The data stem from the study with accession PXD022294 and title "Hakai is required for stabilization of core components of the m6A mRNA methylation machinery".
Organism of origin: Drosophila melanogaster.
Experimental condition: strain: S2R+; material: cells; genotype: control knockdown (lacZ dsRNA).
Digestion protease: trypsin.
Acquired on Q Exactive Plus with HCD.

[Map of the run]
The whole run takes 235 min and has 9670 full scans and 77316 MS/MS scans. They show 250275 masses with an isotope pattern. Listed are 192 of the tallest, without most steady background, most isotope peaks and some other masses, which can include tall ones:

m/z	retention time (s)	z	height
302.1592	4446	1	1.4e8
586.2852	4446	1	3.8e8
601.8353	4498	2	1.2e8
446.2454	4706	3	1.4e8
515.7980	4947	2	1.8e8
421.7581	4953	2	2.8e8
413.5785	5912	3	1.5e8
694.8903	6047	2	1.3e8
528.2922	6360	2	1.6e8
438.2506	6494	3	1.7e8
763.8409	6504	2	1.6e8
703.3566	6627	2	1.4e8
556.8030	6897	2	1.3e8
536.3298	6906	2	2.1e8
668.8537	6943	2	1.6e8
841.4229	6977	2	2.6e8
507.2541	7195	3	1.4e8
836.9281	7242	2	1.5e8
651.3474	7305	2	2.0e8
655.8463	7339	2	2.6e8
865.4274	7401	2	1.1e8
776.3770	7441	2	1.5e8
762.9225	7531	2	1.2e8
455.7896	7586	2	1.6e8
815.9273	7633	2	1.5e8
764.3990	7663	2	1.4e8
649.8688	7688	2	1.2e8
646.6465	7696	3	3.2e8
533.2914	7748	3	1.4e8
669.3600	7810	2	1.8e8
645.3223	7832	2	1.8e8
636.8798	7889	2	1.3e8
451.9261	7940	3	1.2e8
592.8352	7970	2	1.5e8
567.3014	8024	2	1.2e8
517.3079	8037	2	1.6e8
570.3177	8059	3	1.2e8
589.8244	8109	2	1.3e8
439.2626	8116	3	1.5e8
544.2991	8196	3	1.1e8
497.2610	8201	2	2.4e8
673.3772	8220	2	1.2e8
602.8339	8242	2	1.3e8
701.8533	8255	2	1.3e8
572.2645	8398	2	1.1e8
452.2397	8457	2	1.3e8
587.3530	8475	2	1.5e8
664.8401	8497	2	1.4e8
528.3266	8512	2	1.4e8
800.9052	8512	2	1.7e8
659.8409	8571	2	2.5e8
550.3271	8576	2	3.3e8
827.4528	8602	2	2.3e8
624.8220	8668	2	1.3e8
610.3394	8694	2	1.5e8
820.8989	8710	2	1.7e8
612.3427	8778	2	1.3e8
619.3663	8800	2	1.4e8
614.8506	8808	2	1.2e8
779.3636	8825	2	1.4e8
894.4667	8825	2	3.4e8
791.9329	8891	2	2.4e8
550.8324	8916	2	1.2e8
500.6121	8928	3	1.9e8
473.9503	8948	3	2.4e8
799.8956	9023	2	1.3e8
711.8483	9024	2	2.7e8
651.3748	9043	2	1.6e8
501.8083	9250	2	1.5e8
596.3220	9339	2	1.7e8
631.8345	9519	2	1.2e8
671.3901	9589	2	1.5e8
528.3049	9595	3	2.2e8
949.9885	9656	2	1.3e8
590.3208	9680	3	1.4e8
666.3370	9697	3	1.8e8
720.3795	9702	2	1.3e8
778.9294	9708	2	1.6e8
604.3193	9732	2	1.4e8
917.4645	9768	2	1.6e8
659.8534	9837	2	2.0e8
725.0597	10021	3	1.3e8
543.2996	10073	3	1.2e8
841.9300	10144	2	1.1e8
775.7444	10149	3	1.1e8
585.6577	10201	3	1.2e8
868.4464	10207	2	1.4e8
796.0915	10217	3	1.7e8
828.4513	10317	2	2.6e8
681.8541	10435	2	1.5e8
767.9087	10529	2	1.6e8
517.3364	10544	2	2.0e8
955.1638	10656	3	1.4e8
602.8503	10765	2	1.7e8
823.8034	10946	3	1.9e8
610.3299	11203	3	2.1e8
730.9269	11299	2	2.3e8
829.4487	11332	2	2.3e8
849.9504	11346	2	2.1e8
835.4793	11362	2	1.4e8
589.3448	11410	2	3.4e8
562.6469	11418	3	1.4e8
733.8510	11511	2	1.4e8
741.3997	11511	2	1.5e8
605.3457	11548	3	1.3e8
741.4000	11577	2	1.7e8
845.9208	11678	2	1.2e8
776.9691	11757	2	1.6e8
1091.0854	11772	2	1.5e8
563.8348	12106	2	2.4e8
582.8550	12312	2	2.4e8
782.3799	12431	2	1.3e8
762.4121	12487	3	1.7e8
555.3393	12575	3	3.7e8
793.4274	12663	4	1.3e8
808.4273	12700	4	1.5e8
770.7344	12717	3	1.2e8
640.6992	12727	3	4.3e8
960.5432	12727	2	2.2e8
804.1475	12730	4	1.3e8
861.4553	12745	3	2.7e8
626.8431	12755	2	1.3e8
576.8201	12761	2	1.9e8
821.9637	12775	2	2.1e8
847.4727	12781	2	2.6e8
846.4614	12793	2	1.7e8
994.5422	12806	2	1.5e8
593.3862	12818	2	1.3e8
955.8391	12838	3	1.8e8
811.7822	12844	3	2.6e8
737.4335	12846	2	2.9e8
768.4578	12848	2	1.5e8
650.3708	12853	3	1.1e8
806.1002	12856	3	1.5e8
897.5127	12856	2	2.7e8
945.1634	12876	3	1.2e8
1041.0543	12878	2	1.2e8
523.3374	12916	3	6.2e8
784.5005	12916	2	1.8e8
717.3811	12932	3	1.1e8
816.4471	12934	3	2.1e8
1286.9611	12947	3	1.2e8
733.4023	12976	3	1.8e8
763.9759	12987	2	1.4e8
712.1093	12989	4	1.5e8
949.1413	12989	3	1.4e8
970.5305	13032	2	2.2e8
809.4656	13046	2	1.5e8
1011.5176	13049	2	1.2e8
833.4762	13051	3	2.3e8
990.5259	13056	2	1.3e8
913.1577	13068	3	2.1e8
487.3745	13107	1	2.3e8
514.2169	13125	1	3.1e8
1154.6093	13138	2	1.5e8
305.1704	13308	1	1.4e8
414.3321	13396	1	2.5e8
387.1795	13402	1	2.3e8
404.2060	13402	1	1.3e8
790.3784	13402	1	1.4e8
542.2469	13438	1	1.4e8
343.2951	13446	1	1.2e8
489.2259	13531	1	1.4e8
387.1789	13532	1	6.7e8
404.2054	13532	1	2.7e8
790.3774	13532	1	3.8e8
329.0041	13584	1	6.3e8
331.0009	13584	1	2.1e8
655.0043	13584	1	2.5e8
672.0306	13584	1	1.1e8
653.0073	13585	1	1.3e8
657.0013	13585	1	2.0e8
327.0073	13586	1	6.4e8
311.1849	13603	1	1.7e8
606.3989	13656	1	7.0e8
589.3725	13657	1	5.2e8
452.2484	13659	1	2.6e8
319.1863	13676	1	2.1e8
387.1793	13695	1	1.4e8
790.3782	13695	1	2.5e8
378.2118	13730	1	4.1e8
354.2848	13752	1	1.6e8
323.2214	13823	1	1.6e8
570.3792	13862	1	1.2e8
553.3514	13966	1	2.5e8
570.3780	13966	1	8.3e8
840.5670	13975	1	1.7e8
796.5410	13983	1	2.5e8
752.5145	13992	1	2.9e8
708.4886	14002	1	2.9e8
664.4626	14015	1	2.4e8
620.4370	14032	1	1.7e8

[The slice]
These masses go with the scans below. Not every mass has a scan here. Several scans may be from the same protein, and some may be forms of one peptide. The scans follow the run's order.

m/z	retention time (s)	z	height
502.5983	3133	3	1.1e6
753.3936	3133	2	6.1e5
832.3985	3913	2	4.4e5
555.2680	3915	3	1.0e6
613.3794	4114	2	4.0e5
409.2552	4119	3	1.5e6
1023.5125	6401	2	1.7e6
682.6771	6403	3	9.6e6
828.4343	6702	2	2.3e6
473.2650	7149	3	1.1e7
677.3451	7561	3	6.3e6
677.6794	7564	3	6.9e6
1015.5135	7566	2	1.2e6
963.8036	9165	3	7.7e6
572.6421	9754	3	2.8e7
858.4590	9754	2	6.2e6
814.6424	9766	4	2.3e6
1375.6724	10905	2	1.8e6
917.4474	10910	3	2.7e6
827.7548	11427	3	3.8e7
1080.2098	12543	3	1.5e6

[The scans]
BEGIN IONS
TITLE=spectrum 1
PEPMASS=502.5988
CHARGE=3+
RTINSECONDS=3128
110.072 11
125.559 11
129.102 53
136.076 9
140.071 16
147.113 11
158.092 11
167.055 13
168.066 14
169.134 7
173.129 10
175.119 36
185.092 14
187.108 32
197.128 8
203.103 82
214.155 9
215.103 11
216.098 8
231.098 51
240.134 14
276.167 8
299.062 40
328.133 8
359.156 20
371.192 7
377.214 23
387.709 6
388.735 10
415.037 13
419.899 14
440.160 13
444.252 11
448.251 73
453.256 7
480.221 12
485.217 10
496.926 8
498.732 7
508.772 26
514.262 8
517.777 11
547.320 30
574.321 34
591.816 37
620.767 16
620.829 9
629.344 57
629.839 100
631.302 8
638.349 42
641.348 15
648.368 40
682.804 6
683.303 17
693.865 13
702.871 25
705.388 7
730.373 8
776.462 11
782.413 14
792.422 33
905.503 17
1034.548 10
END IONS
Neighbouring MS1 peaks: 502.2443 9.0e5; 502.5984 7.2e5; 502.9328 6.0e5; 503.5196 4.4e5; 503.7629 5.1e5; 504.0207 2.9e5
Peptide call: TEQLEEKTVATTR [0.99]
From: Protein 4.1 homolog (cora, Q9V8R9)
Fragment ions:
175.12	y1
276.17	y2
377.21	y3
448.25	y4
547.32	y5
648.37	y6
776.46	y7
388.74	y7++
905.50	y8
453.26	y8++
1034.55	y9
517.78	y9++
574.32	y10++
638.35	y11++
702.87	y12++
231.10	b2
359.16	b3
158.09	y1-NH3
444.25	y8-H2O++
508.77	y9-H2O++
629.34	y11-H2O++
629.84	y11-NH3++
693.87	y12-H2O++
203.10	a2
496.93	precursor-NH3+++
371.19	internal-EQL

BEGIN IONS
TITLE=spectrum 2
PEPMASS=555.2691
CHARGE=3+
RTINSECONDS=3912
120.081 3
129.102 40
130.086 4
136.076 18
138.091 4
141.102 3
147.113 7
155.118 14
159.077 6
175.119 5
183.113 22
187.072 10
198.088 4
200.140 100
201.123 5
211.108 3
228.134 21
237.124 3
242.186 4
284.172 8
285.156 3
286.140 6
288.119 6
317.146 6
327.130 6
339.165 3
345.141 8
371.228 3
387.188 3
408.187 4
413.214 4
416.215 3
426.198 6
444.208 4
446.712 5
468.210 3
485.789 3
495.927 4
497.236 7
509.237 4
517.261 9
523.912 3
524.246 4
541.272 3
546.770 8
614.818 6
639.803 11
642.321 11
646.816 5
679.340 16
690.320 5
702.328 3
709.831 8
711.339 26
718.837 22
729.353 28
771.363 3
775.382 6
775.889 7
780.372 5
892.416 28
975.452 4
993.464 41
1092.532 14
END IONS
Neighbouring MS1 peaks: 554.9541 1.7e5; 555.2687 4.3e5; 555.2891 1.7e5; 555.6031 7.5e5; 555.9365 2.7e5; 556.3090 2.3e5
Peptide call: NLGTGEVTYSTQEHK [0.99]
From: Protein 4.1 homolog (cora, Q9V8R9)
Fragment ions:
147.11	y1
284.17	y2
413.21	y3
541.27	y4
642.32	y5
729.35	y6
892.42	y7
446.71	y7++
993.46	y8
497.24	y8++
1092.53	y9
546.77	y9++
639.80	y11++
690.32	y12++
718.84	y13++
775.38	y14++
228.13	b2
285.16	b3
129.10	y1-H2O
130.09	y1-NH3
524.25	y4-NH3
711.34	y6-H2O
975.45	y8-H2O
709.83	y13-H2O++
211.11	b2-NH3
426.20	b5-NH3
200.14	a2
159.08	internal-GT
183.11	internal-VT-H2O
187.07	internal-GE
201.12	internal-VT
286.14	internal-GEV
288.12	internal-TGE
317.15	internal-STQ
345.14	internal-GTGE
387.19	internal-TGEV
136.08	imm Y
775.89	y14++ iso1

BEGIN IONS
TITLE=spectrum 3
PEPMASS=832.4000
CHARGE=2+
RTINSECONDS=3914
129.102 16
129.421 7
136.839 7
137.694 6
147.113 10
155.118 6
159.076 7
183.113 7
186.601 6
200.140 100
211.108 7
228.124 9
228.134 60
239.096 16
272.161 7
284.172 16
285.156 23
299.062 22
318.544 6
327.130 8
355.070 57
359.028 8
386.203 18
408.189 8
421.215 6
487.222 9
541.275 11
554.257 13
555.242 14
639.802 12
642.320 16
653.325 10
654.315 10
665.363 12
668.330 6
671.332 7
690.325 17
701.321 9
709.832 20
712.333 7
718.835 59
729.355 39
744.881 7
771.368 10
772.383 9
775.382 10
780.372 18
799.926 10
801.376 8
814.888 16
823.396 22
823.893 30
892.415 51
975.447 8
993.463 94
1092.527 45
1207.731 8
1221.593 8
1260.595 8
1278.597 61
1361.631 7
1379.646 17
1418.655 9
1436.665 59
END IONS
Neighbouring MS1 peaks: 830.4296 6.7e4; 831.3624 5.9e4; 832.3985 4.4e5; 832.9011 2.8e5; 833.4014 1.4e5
Same neutral mass as scan 2, at another charge and at about the same time. The peaks in common include that scan's y6, y7, y8, y9, y11++, y12++, y13++ and y14++.
Peptide call: NLGTGEVTYSTQEHK [0.99]
From: Protein 4.1 homolog (cora, Q9V8R9)
Fragment ions:
147.11	y1
284.17	y2
541.28	y4
642.32	y5
729.36	y6
892.42	y7
993.46	y8
1092.53	y9
1278.60	y11
639.80	y11++
1379.65	y12
690.33	y12++
1436.67	y13
718.84	y13++
775.38	y14++
228.13	b2
285.16	b3
386.20	b4
671.33	b7
772.38	b8
129.10	y1-H2O
712.33	y6-NH3
975.45	y8-H2O
1260.60	y11-H2O
1361.63	y12-H2O
1418.66	y13-H2O
709.83	y13-H2O++
211.11	b2-NH3
554.26	b6-H2O
555.24	b6-NH3
653.33	b7-H2O
654.32	b7-NH3
200.14	a2
823.40	precursor-H2O++
823.89	precursor-NH3++
159.08	internal-GT
272.16	internal-LGT

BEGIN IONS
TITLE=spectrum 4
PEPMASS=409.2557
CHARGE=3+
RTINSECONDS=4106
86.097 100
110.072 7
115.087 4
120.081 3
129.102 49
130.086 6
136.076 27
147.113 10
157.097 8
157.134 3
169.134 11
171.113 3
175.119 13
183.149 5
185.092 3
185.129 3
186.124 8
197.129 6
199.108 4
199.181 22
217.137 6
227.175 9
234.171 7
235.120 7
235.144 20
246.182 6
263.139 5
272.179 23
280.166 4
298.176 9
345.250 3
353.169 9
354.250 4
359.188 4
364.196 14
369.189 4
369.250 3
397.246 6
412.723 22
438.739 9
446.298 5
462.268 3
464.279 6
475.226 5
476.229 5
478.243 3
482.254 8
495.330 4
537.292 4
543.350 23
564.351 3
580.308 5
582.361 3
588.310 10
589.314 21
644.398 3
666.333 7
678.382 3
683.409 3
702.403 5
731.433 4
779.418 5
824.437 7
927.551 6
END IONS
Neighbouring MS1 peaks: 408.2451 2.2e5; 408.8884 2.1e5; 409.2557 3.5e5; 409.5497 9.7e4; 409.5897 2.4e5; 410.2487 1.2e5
Peptide call: LGKPVSTPTVVK [0.99]
From: Protein 4.1 homolog (cora, Q9V8R9)
Fragment ions:
147.11	y1
246.18	y2
345.25	y3
446.30	y4
543.35	y5
272.18	y5++
644.40	y6
731.43	y7
927.55	y9
464.28	y9++
171.11	b2
495.33	b5
582.36	b6
683.41	b7
129.10	y1-H2O
130.09	y1-NH3
564.35	b6-H2O
280.17	internal-PTV-H2O
298.18	internal-PTV
397.25	internal-PTVV
86.10	imm L/I

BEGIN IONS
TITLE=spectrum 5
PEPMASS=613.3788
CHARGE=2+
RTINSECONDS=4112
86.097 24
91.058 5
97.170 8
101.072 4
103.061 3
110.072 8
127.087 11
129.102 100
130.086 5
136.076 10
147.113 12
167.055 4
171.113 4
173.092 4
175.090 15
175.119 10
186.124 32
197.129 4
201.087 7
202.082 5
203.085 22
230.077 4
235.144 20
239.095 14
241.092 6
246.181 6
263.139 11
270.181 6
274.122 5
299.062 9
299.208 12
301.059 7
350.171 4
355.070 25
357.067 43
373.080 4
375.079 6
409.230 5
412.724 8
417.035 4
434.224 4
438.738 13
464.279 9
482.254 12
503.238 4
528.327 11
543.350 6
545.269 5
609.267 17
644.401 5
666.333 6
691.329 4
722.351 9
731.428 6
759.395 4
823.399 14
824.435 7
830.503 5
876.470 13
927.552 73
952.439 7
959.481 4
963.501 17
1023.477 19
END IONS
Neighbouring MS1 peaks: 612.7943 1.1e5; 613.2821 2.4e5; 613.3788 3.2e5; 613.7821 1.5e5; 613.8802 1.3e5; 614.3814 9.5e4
Same neutral mass as scan 4, at another charge and at about the same time. Shared peaks include that scan's b2, y1, y2, y5, y6, y7, y9 and y9++.
Peptide call: LGKPVSTPTVVK [0.99]
From: Protein 4.1 homolog (cora, Q9V8R9)
Fragment ions:
147.11	y1
246.18	y2
543.35	y5
644.40	y6
731.43	y7
830.50	y8
927.55	y9
464.28	y9++
528.33	y10++
171.11	b2
299.21	b3
129.10	y1-H2O
130.09	y1-NH3
86.10	imm L/I
Further peaks fit a co-eluting peptide: AMAETIAM(+15.99)ESR, 2+, precursor 613.28. Ions: y1 175.12, b2 203.09, b3 274.12, y5 609.27, y6 722.35, y7 823.40, y8 952.44, y9 1023.48

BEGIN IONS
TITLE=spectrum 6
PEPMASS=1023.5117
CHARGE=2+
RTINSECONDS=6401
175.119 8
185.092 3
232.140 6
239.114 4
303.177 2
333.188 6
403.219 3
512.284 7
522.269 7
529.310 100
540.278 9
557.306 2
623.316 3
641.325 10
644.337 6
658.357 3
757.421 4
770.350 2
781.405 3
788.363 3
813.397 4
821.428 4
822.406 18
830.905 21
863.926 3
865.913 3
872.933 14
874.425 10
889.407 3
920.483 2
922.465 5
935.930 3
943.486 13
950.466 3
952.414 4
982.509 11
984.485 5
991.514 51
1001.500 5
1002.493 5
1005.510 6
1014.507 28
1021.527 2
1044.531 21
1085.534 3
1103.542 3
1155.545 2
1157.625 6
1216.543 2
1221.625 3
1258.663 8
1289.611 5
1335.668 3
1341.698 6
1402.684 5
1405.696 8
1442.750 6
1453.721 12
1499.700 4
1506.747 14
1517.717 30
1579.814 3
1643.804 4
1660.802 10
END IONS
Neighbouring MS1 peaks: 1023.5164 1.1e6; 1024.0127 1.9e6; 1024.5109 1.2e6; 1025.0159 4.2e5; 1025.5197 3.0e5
Peptide call: TTVTHTM(+15.99)TLTGEIDPVTGR [0.99]
From: Protein 4.1 homolog (cora, Q9V8R9)
Fragment ions:
175.12	y1
232.14	y2
333.19	y3
529.31	y5
644.34	y6
757.42	y7
943.49	y9
1044.53	y10
1157.63	y11
1258.66	y12
1405.70	y13
1506.75	y14
1643.80	y15
822.41	y15++
872.93	y16++
922.47	y17++
403.22	b4
540.28	b5
641.33	b6
788.36	b7
889.41	b8
1002.49	b9
1103.54	b10
1289.61	b12
1402.68	b13
1517.72	b14
512.28	y5-NH3
1341.70	y13-CH4SO
1442.75	y14-CH4SO
1579.81	y15-CH4SO
813.40	y15-H2O++
863.93	y16-H2O++
185.09	b2-H2O
522.27	b5-H2O
623.32	b6-H2O
770.35	b7-H2O
984.49	b9-H2O
1085.53	b10-H2O
1453.72	b14-CH4SO
1499.70	b14-H2O
991.51	precursor-CH4SO++
1014.51	precursor-H2O++
239.11	internal-TH

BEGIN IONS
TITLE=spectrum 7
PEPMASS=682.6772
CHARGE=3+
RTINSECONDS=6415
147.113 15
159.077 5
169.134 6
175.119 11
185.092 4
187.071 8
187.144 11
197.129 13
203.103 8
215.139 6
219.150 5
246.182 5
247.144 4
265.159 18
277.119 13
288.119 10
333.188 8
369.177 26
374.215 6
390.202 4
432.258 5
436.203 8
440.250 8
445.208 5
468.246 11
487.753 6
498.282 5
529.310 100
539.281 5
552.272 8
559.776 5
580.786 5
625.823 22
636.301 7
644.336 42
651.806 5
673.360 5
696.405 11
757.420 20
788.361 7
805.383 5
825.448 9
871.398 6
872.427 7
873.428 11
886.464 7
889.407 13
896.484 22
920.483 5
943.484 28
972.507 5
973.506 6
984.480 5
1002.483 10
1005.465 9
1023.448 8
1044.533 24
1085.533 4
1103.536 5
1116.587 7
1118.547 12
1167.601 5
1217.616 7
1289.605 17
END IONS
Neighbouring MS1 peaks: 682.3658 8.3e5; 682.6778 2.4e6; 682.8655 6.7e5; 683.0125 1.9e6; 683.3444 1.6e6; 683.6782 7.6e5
Same neutral mass as scan 6, in a different charge state and at about the same time. Recurring here: that scan's b12, y1, y3, y5, y6, y7, y9 and y10.
Peptide call: TTVTHTM(+15.99)TLTGEIDPVTGR [0.99]
From: Protein 4.1 homolog (cora, Q9V8R9)
Fragment ions:
175.12	y1
333.19	y3
432.26	y4
529.31	y5
265.16	y5++
644.34	y6
757.42	y7
886.46	y8
943.48	y9
1044.53	y10
203.10	b2
788.36	b7
889.41	b8
445.21	b8++
1002.48	b9
1103.54	b10
552.27	b10++
580.79	b11++
1289.61	b12
185.09	b2-H2O
871.40	b8-H2O
436.20	b8-H2O++
984.48	b9-H2O
1085.53	b10-H2O
636.30	b12-H2O++
159.08	internal-TG
169.13	internal-PV-CO
187.07	internal-GE
187.14	internal-TL-CO
197.13	internal-PV
215.14	internal-TL
288.12	internal-TGE

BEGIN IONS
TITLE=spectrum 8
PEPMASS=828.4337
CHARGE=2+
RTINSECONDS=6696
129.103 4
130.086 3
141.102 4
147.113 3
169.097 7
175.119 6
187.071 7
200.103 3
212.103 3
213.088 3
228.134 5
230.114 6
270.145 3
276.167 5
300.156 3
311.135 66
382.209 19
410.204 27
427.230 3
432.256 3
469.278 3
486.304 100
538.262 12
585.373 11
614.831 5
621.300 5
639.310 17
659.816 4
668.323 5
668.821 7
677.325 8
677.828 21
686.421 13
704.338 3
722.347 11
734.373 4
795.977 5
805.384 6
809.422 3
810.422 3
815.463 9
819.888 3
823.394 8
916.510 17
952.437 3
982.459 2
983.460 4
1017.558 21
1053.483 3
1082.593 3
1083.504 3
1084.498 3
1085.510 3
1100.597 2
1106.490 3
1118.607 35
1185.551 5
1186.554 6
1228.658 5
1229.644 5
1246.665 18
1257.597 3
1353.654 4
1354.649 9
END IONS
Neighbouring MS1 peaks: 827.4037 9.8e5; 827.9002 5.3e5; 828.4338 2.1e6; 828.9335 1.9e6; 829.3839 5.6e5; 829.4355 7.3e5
Peptide call: (-17.03)-QAQVQTTTETVPITR [0.99]
From: Protein 4.1 homolog (cora, Q9V8R9)
Fragment ions:
175.12	y1
276.17	y2
486.30	y4
585.37	y5
686.42	y6
815.46	y7
916.51	y8
1017.56	y9
1118.61	y10
1246.67	y11
311.14	b3
410.20	b4
538.26	b5
639.31	b6
469.28	y4-NH3
1100.60	y10-H2O
1228.66	y11-H2O
1229.64	y11-NH3
614.83	y11-H2O++
621.30	b6-H2O
722.35	b7-H2O
823.39	b8-H2O
952.44	b9-H2O
1053.48	b10-H2O
382.21	a4
200.10	internal-AQ
212.10	internal-QT-H2O
228.13	internal-QV
230.11	internal-QT
427.23	internal-AQVQ

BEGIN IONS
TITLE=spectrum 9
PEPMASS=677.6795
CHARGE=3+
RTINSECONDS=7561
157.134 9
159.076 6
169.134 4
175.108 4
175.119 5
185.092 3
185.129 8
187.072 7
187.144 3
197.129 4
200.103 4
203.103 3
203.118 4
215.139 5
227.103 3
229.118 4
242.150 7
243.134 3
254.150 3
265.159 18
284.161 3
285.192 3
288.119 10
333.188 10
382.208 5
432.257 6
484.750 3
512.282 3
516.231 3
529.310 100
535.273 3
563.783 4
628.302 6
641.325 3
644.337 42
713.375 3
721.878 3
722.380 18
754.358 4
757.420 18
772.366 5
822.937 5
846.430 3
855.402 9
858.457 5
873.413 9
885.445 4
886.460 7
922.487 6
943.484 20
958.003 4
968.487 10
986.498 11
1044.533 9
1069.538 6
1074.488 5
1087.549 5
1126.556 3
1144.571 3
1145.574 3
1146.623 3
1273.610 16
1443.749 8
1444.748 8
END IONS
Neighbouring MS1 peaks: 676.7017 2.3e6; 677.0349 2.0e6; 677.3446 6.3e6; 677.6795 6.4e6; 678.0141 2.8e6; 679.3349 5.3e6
Peptide call: TTVTHTMTLTGEIDPVTGR with an M+1 precursor [0.99]
From: Protein 4.1 homolog (cora, Q9V8R9)
Fragment ions:
175.12	y1
333.19	y3
432.26	y4
529.31	y5
265.16	y5++
644.34	y6
757.42	y7
886.46	y8
943.48	y9
1044.53	y10
203.10	b2
641.33	b6
772.37	b7
873.41	b8
986.50	b9
1087.55	b10
1144.57	b11
1273.61	b12
512.28	y5-NH3
185.09	b2-H2O
284.16	b3-H2O
754.36	b7-H2O
855.40	b8-H2O
968.49	b9-H2O
484.75	b9-H2O++
1069.54	b10-H2O
535.27	b10-H2O++
1126.56	b11-H2O
563.78	b11-H2O++
628.30	b12-H2O++
175.11	a2
159.08	internal-TG
169.13	internal-PV-CO
187.07	internal-GE
187.14	internal-TL-CO
197.13	internal-PV
215.14	internal-TL
229.12	internal-ID
243.13	internal-EI
288.12	internal-TGE
1145.57	b11 iso1

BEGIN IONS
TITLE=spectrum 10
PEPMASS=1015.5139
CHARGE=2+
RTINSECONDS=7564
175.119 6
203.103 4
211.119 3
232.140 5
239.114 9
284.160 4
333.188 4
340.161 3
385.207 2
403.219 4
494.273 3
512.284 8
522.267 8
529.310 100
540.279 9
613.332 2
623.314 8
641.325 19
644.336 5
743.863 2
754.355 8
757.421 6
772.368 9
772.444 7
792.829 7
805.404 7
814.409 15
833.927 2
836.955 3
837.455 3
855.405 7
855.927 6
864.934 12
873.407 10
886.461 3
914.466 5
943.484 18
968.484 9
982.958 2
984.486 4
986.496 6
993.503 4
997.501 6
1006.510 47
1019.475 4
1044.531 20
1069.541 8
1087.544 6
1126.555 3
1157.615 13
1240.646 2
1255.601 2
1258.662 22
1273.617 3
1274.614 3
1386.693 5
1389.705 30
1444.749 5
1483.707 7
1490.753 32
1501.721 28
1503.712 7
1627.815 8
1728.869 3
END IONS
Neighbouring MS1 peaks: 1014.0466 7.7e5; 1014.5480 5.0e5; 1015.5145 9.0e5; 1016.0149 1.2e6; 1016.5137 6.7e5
Compared with scan 6, this peptide measures about 16.00 Da lighter. Recurring here: scan 6's y3, y5, y6, y7, y9, y10, y11 and y12. Shifted by that mass: that scan's b7 to 772.37, b8 to 873.41, b9 to 986.50, b10 to 1087.54, b12 to 1273.62.
Peptide call: TTVTHTMTLTGEIDPVTGR [0.99]
From: Protein 4.1 homolog (cora, Q9V8R9)
Fragment ions:
175.12	y1
232.14	y2
333.19	y3
529.31	y5
644.34	y6
757.42	y7
886.46	y8
943.48	y9
1044.53	y10
1157.62	y11
1258.66	y12
1389.71	y13
1490.75	y14
1627.82	y15
814.41	y15++
1728.87	y16
864.93	y16++
914.47	y17++
203.10	b2
403.22	b4
540.28	b5
641.33	b6
772.37	b7
873.41	b8
986.50	b9
1087.54	b10
1273.62	b12
1386.69	b13
1501.72	b14
512.28	y5-NH3
1240.65	y12-H2O
805.40	y15-H2O++
855.93	y16-H2O++
284.16	b3-H2O
385.21	b4-H2O
522.27	b5-H2O
623.31	b6-H2O
754.36	b7-H2O
855.41	b8-H2O
968.48	b9-H2O
1069.54	b10-H2O
1126.56	b11-H2O
1255.60	b12-H2O
1483.71	b14-H2O
613.33	a6
1006.51	precursor-H2O++
211.12	internal-TH-CO
239.11	internal-TH
340.16	internal-THT
1274.61	b12 iso1

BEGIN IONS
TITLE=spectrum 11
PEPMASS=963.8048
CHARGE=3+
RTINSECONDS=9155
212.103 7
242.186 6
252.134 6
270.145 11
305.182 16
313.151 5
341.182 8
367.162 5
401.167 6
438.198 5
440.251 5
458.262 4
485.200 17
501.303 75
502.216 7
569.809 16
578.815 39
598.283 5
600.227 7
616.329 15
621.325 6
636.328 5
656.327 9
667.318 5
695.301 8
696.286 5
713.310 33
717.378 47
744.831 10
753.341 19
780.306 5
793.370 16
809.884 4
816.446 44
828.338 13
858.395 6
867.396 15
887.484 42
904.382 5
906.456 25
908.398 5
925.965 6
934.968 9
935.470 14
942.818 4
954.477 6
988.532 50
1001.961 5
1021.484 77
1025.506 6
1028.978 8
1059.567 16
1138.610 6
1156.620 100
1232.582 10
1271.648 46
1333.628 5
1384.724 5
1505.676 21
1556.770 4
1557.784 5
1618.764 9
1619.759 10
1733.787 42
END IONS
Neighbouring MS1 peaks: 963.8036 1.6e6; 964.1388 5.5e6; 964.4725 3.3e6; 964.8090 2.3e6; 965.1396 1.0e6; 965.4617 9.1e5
Peptide call: IKSEYGDIDPNTGDIDPATAVTDPVTGK [0.99]
From: Protein 4.1 homolog (cora, Q9V8R9)
Fragment ions:
305.18	y3
501.30	y5
616.33	y6
717.38	y7
816.45	y8
887.48	y9
988.53	y10
1059.57	y11
1156.62	y12
578.82	y12++
1271.65	y13
636.33	y13++
1384.72	y14
1556.77	y16
934.97	y19++
242.19	b2
458.26	b4
621.33	b5
793.37	b7
906.46	b8
1021.48	b9
1232.58	b11
1333.63	b12
667.32	b12++
1505.68	b14
753.34	b14++
1618.76	b15
809.88	b15++
1733.79	b16
867.40	b16++
1001.96	b19++
1138.61	y12-H2O
569.81	y12-H2O++
925.97	y19-H2O++
440.25	b4-H2O
744.83	b14-NH3++
858.40	b16-H2O++
1028.98	b20-NH3++
212.10	internal-PN
252.13	internal-PAT-H2O
270.15	internal-PAT
313.15	internal-PNT
341.18	internal-PATA
401.17	internal-GDID
485.20	internal-PNTGD
598.28	internal-PNTGDI
935.47	y19++ iso1
1557.78	y16 iso1
1619.76	b15 iso1

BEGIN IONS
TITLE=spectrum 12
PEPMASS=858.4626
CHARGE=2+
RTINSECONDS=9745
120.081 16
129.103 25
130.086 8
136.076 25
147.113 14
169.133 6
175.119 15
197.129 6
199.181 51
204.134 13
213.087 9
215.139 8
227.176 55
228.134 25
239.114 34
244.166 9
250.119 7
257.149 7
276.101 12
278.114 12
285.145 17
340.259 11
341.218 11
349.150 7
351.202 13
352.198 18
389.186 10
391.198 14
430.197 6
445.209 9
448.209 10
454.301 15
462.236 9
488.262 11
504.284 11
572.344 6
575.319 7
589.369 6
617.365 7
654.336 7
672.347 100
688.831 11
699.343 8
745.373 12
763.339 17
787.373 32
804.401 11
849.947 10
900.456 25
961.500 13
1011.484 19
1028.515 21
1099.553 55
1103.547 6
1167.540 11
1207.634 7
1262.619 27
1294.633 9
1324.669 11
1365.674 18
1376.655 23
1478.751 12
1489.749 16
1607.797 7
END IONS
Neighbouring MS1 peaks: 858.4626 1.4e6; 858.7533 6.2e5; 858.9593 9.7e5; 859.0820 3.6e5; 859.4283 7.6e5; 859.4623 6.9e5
Peptide call: LILNYAQIDPSHFGK [0.99]
From: Protein 4.1 homolog (cora, Q9V8R9)
Fragment ions:
147.11	y1
204.13	y2
351.20	y3
488.26	y4
672.35	y6
787.37	y7
900.46	y8
1028.52	y9
1099.55	y10
1262.62	y11
1376.66	y12
688.83	y12++
1489.75	y13
745.37	y13++
227.18	b2
340.26	b3
454.30	b4
617.37	b5
129.10	y1-H2O
130.09	y1-NH3
654.34	y6-H2O
1011.48	y9-NH3
199.18	a2
589.37	a5
849.95	precursor-NH3++
213.09	internal-DP
228.13	internal-LN
250.12	internal-NY-CO
278.11	internal-NY
341.22	internal-ILN
349.15	internal-NYA
391.20	internal-LNY
462.24	internal-LNYA
504.28	internal-ILNY
120.08	imm F
136.08	imm Y

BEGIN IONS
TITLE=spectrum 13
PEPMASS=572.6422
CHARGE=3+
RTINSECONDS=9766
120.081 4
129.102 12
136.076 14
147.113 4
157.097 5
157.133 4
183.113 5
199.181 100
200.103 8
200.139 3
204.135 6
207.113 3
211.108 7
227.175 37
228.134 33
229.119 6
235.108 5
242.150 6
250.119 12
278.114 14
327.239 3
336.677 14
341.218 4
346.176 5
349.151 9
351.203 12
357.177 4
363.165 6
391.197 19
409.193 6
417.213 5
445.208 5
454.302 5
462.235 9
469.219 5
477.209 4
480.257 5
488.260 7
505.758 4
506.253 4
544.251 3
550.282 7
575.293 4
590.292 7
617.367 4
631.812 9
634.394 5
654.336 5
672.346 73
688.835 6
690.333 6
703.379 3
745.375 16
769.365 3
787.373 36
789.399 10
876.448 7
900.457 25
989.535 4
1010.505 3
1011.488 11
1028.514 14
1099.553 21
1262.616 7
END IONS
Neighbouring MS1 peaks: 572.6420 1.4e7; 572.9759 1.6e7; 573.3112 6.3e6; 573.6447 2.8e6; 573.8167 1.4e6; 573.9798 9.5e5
The same neutral mass as scan 12, in a different charge state and at about the same time. The peaks in common include scan 12's y6, y7, y8, y9, y10, y11, y12++ and y13++.
Peptide call: LILNYAQIDPSHFGK [0.99]
From: Protein 4.1 homolog (cora, Q9V8R9)
Fragment ions:
147.11	y1
204.14	y2
351.20	y3
488.26	y4
575.29	y5
672.35	y6
336.68	y6++
787.37	y7
900.46	y8
1028.51	y9
1099.55	y10
550.28	y10++
1262.62	y11
631.81	y11++
688.84	y12++
745.38	y13++
227.18	b2
454.30	b4
617.37	b5
129.10	y1-H2O
654.34	y6-H2O
769.37	y7-H2O
1010.51	y9-H2O
1011.49	y9-NH3
505.76	y9-H2O++
506.25	y9-NH3++
199.18	a2
200.10	internal-AQ
200.14	internal-LN-CO
207.11	internal-YA-CO
228.13	internal-LN
229.12	internal-ID
235.11	internal-YA
242.15	internal-QI
250.12	internal-NY-CO
278.11	internal-NY
341.22	internal-ILN
349.15	internal-NYA
357.18	internal-QID
363.17	internal-YAQ
391.20	internal-LNY
462.24	internal-LNYA
469.22	internal-PSHF
477.21	internal-NYAQ
120.08	imm F
136.08	imm Y

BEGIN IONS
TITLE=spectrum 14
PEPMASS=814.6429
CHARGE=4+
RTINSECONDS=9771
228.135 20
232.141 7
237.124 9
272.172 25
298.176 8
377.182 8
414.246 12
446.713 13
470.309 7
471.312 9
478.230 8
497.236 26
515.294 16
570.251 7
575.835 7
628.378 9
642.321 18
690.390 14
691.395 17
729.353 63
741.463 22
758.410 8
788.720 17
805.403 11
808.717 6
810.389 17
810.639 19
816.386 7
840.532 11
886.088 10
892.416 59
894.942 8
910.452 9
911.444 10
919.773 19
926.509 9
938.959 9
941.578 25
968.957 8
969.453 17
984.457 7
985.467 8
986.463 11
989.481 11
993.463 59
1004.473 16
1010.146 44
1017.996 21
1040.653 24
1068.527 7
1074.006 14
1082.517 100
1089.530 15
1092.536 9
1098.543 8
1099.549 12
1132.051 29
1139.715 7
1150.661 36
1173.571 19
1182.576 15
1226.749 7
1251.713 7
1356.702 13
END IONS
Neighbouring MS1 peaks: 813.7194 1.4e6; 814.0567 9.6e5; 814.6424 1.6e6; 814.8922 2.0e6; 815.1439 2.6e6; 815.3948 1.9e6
Relative to scan 2, this peptide measures about 1591.76 Da heavier. Recurring here: that scan's b2, y5, y6, y7, y7++, y8, y8++ and y9.
Peptide call: NIDGVTHNVEEEVRNLGTGEVTYSTQEHK [0.90]
From: Protein 4.1 homolog (cora, Q9V8R9)
Fragment ions:
642.32	y5
729.35	y6
892.42	y7
446.71	y7++
993.46	y8
497.24	y8++
1092.54	y9
886.09	y23+++
919.77	y24+++
1010.15	y27+++
228.14	b2
910.45	b16++
938.96	b17++
989.48	b18++
1018.00	b19++
1082.52	b20++
1132.05	b21++
1182.58	b22++
788.72	b22+++
1074.01	b20-NH3++
1173.57	b22-H2O++
810.39	precursor-NH3++++
810.64	precursor-NH3++++ iso1

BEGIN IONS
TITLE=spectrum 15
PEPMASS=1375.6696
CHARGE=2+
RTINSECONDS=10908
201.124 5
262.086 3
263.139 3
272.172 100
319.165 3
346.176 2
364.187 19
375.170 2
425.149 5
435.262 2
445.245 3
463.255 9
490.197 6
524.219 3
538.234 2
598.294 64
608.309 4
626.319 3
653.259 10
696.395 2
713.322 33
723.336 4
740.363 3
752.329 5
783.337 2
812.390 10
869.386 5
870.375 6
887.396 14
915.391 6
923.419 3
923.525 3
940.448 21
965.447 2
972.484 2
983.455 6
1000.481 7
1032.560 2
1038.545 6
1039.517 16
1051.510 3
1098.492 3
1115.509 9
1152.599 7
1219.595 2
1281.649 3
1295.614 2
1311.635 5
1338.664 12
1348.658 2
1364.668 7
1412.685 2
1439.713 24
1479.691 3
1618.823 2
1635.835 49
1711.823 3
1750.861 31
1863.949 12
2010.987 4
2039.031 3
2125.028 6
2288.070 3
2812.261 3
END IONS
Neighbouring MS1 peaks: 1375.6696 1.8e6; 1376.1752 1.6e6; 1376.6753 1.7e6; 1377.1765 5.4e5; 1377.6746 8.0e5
Peptide call: TVYVYNM(+15.99)IDPVTGEIVQVDPNDPR [0.99]
From: Protein 4.1 homolog (cora, Q9V8R9)
Fragment ions:
272.17	y2
598.29	y5
713.32	y6
812.39	y7
940.45	y8
1039.52	y9
1152.60	y10
1281.65	y11
1338.66	y12
1439.71	y13
1635.84	y15
1750.86	y16
1863.95	y17
2010.99	y18
2125.03	y19
2288.07	y20
201.12	b2
364.19	b3
463.26	b4
626.32	b5
740.36	b6
887.40	b7
1000.48	b8
1115.51	b9
1311.64	b11
1412.69	b12
1711.82	b15
923.42	y8-NH3
346.18	b3-H2O
445.25	b4-H2O
608.31	b5-H2O
723.34	b6-NH3
869.39	b7-H2O
870.38	b7-NH3
983.46	b8-NH3
1051.51	b9-CH4SO
1098.49	b9-NH3
435.26	a4
972.48	a8
262.09	internal-NM(+15.99)
263.14	internal-VY
375.17	internal-NM(+15.99)I
425.15	internal-YNM(+15.99)
490.20	internal-NM(+15.99)ID
524.22	internal-VYNM(+15.99)
538.23	internal-YNM(+15.99)I

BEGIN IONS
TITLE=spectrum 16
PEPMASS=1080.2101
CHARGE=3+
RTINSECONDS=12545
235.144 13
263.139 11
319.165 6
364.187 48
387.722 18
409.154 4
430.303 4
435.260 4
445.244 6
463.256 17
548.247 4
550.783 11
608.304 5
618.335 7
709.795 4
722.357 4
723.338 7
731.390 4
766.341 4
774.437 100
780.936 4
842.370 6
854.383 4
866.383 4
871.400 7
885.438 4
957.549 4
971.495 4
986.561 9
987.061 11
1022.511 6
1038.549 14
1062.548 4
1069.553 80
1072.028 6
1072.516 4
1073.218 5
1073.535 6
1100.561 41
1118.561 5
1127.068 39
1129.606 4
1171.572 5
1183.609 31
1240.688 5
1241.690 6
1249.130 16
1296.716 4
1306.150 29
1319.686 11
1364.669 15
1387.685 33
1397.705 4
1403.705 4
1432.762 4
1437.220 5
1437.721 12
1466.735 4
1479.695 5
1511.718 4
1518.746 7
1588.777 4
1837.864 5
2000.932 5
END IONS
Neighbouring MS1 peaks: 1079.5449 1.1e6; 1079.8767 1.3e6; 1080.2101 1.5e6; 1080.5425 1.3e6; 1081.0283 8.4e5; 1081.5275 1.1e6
Peptide call: TVYVYNMIDPVTGEIVQVDPNDPRFAGAR with an M+2 precursor [0.90]
From: Protein 4.1 homolog (cora, Q9V8R9)
Fragment ions:
774.44	y7
387.72	y7++
1100.56	y10
550.78	y10++
971.50	y18++
1069.55	y20++
1127.07	y21++
1183.61	y22++
1249.13	y23++
1306.15	y24++
1387.69	y25++
1437.22	y26++
1518.75	y27++
364.19	b3
463.26	b4
871.40	b7
1118.56	y21-NH3++
722.36	b6-H2O
723.34	b6-NH3
854.38	b7-NH3
435.26	a4
1073.54	precursor-H2O+++
235.14	internal-VY-CO
263.14	internal-VY
409.15	internal-YNM
1437.72	y26++ iso1

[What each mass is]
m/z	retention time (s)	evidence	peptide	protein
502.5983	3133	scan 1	TEQLEEKTVATTR	cora
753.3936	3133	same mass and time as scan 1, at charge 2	TEQLEEKTVATTR	cora
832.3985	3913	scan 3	NLGTGEVTYSTQEHK	cora
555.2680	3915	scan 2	NLGTGEVTYSTQEHK	cora
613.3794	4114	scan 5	LGKPVSTPTVVK	cora
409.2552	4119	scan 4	LGKPVSTPTVVK	cora
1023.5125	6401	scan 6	TTVTHTM(+15.99)TLTGEIDPVTGR	cora
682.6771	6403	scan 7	TTVTHTM(+15.99)TLTGEIDPVTGR	cora
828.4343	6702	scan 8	(-17.03)-QAQVQTTTETVPITR	cora
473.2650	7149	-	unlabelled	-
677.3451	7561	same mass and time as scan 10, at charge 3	TTVTHTMTLTGEIDPVTGR	cora
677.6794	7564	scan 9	TTVTHTMTLTGEIDPVTGR with an M+1 precursor	cora
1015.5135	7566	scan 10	TTVTHTMTLTGEIDPVTGR	cora
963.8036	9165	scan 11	IKSEYGDIDPNTGDIDPATAVTDPVTGK	cora
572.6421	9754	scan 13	LILNYAQIDPSHFGK	cora
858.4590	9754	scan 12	LILNYAQIDPSHFGK	cora
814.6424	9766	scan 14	NIDGVTHNVEEEVRNLGTGEVTYSTQEHK	cora
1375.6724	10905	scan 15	TVYVYNM(+15.99)IDPVTGEIVQVDPNDPR	cora
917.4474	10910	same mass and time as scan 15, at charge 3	TVYVYNM(+15.99)IDPVTGEIVQVDPNDPR	cora
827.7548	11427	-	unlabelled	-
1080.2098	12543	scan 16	TVYVYNMIDPVTGEIVQVDPNDPRFAGAR with an M+2 precursor	cora

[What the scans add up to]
- Scans 1, 2, 3, 4, 5, 6, 7, 8, 9, 10, 11, 12, 13, 14, 15 and 16: 10 peptides of Protein 4.1 homolog (cora, Q9V8R9). These scans cover residues 1274-1379, 1431-1442, 1452-1480 and 1515-1527 of its 1698 residues.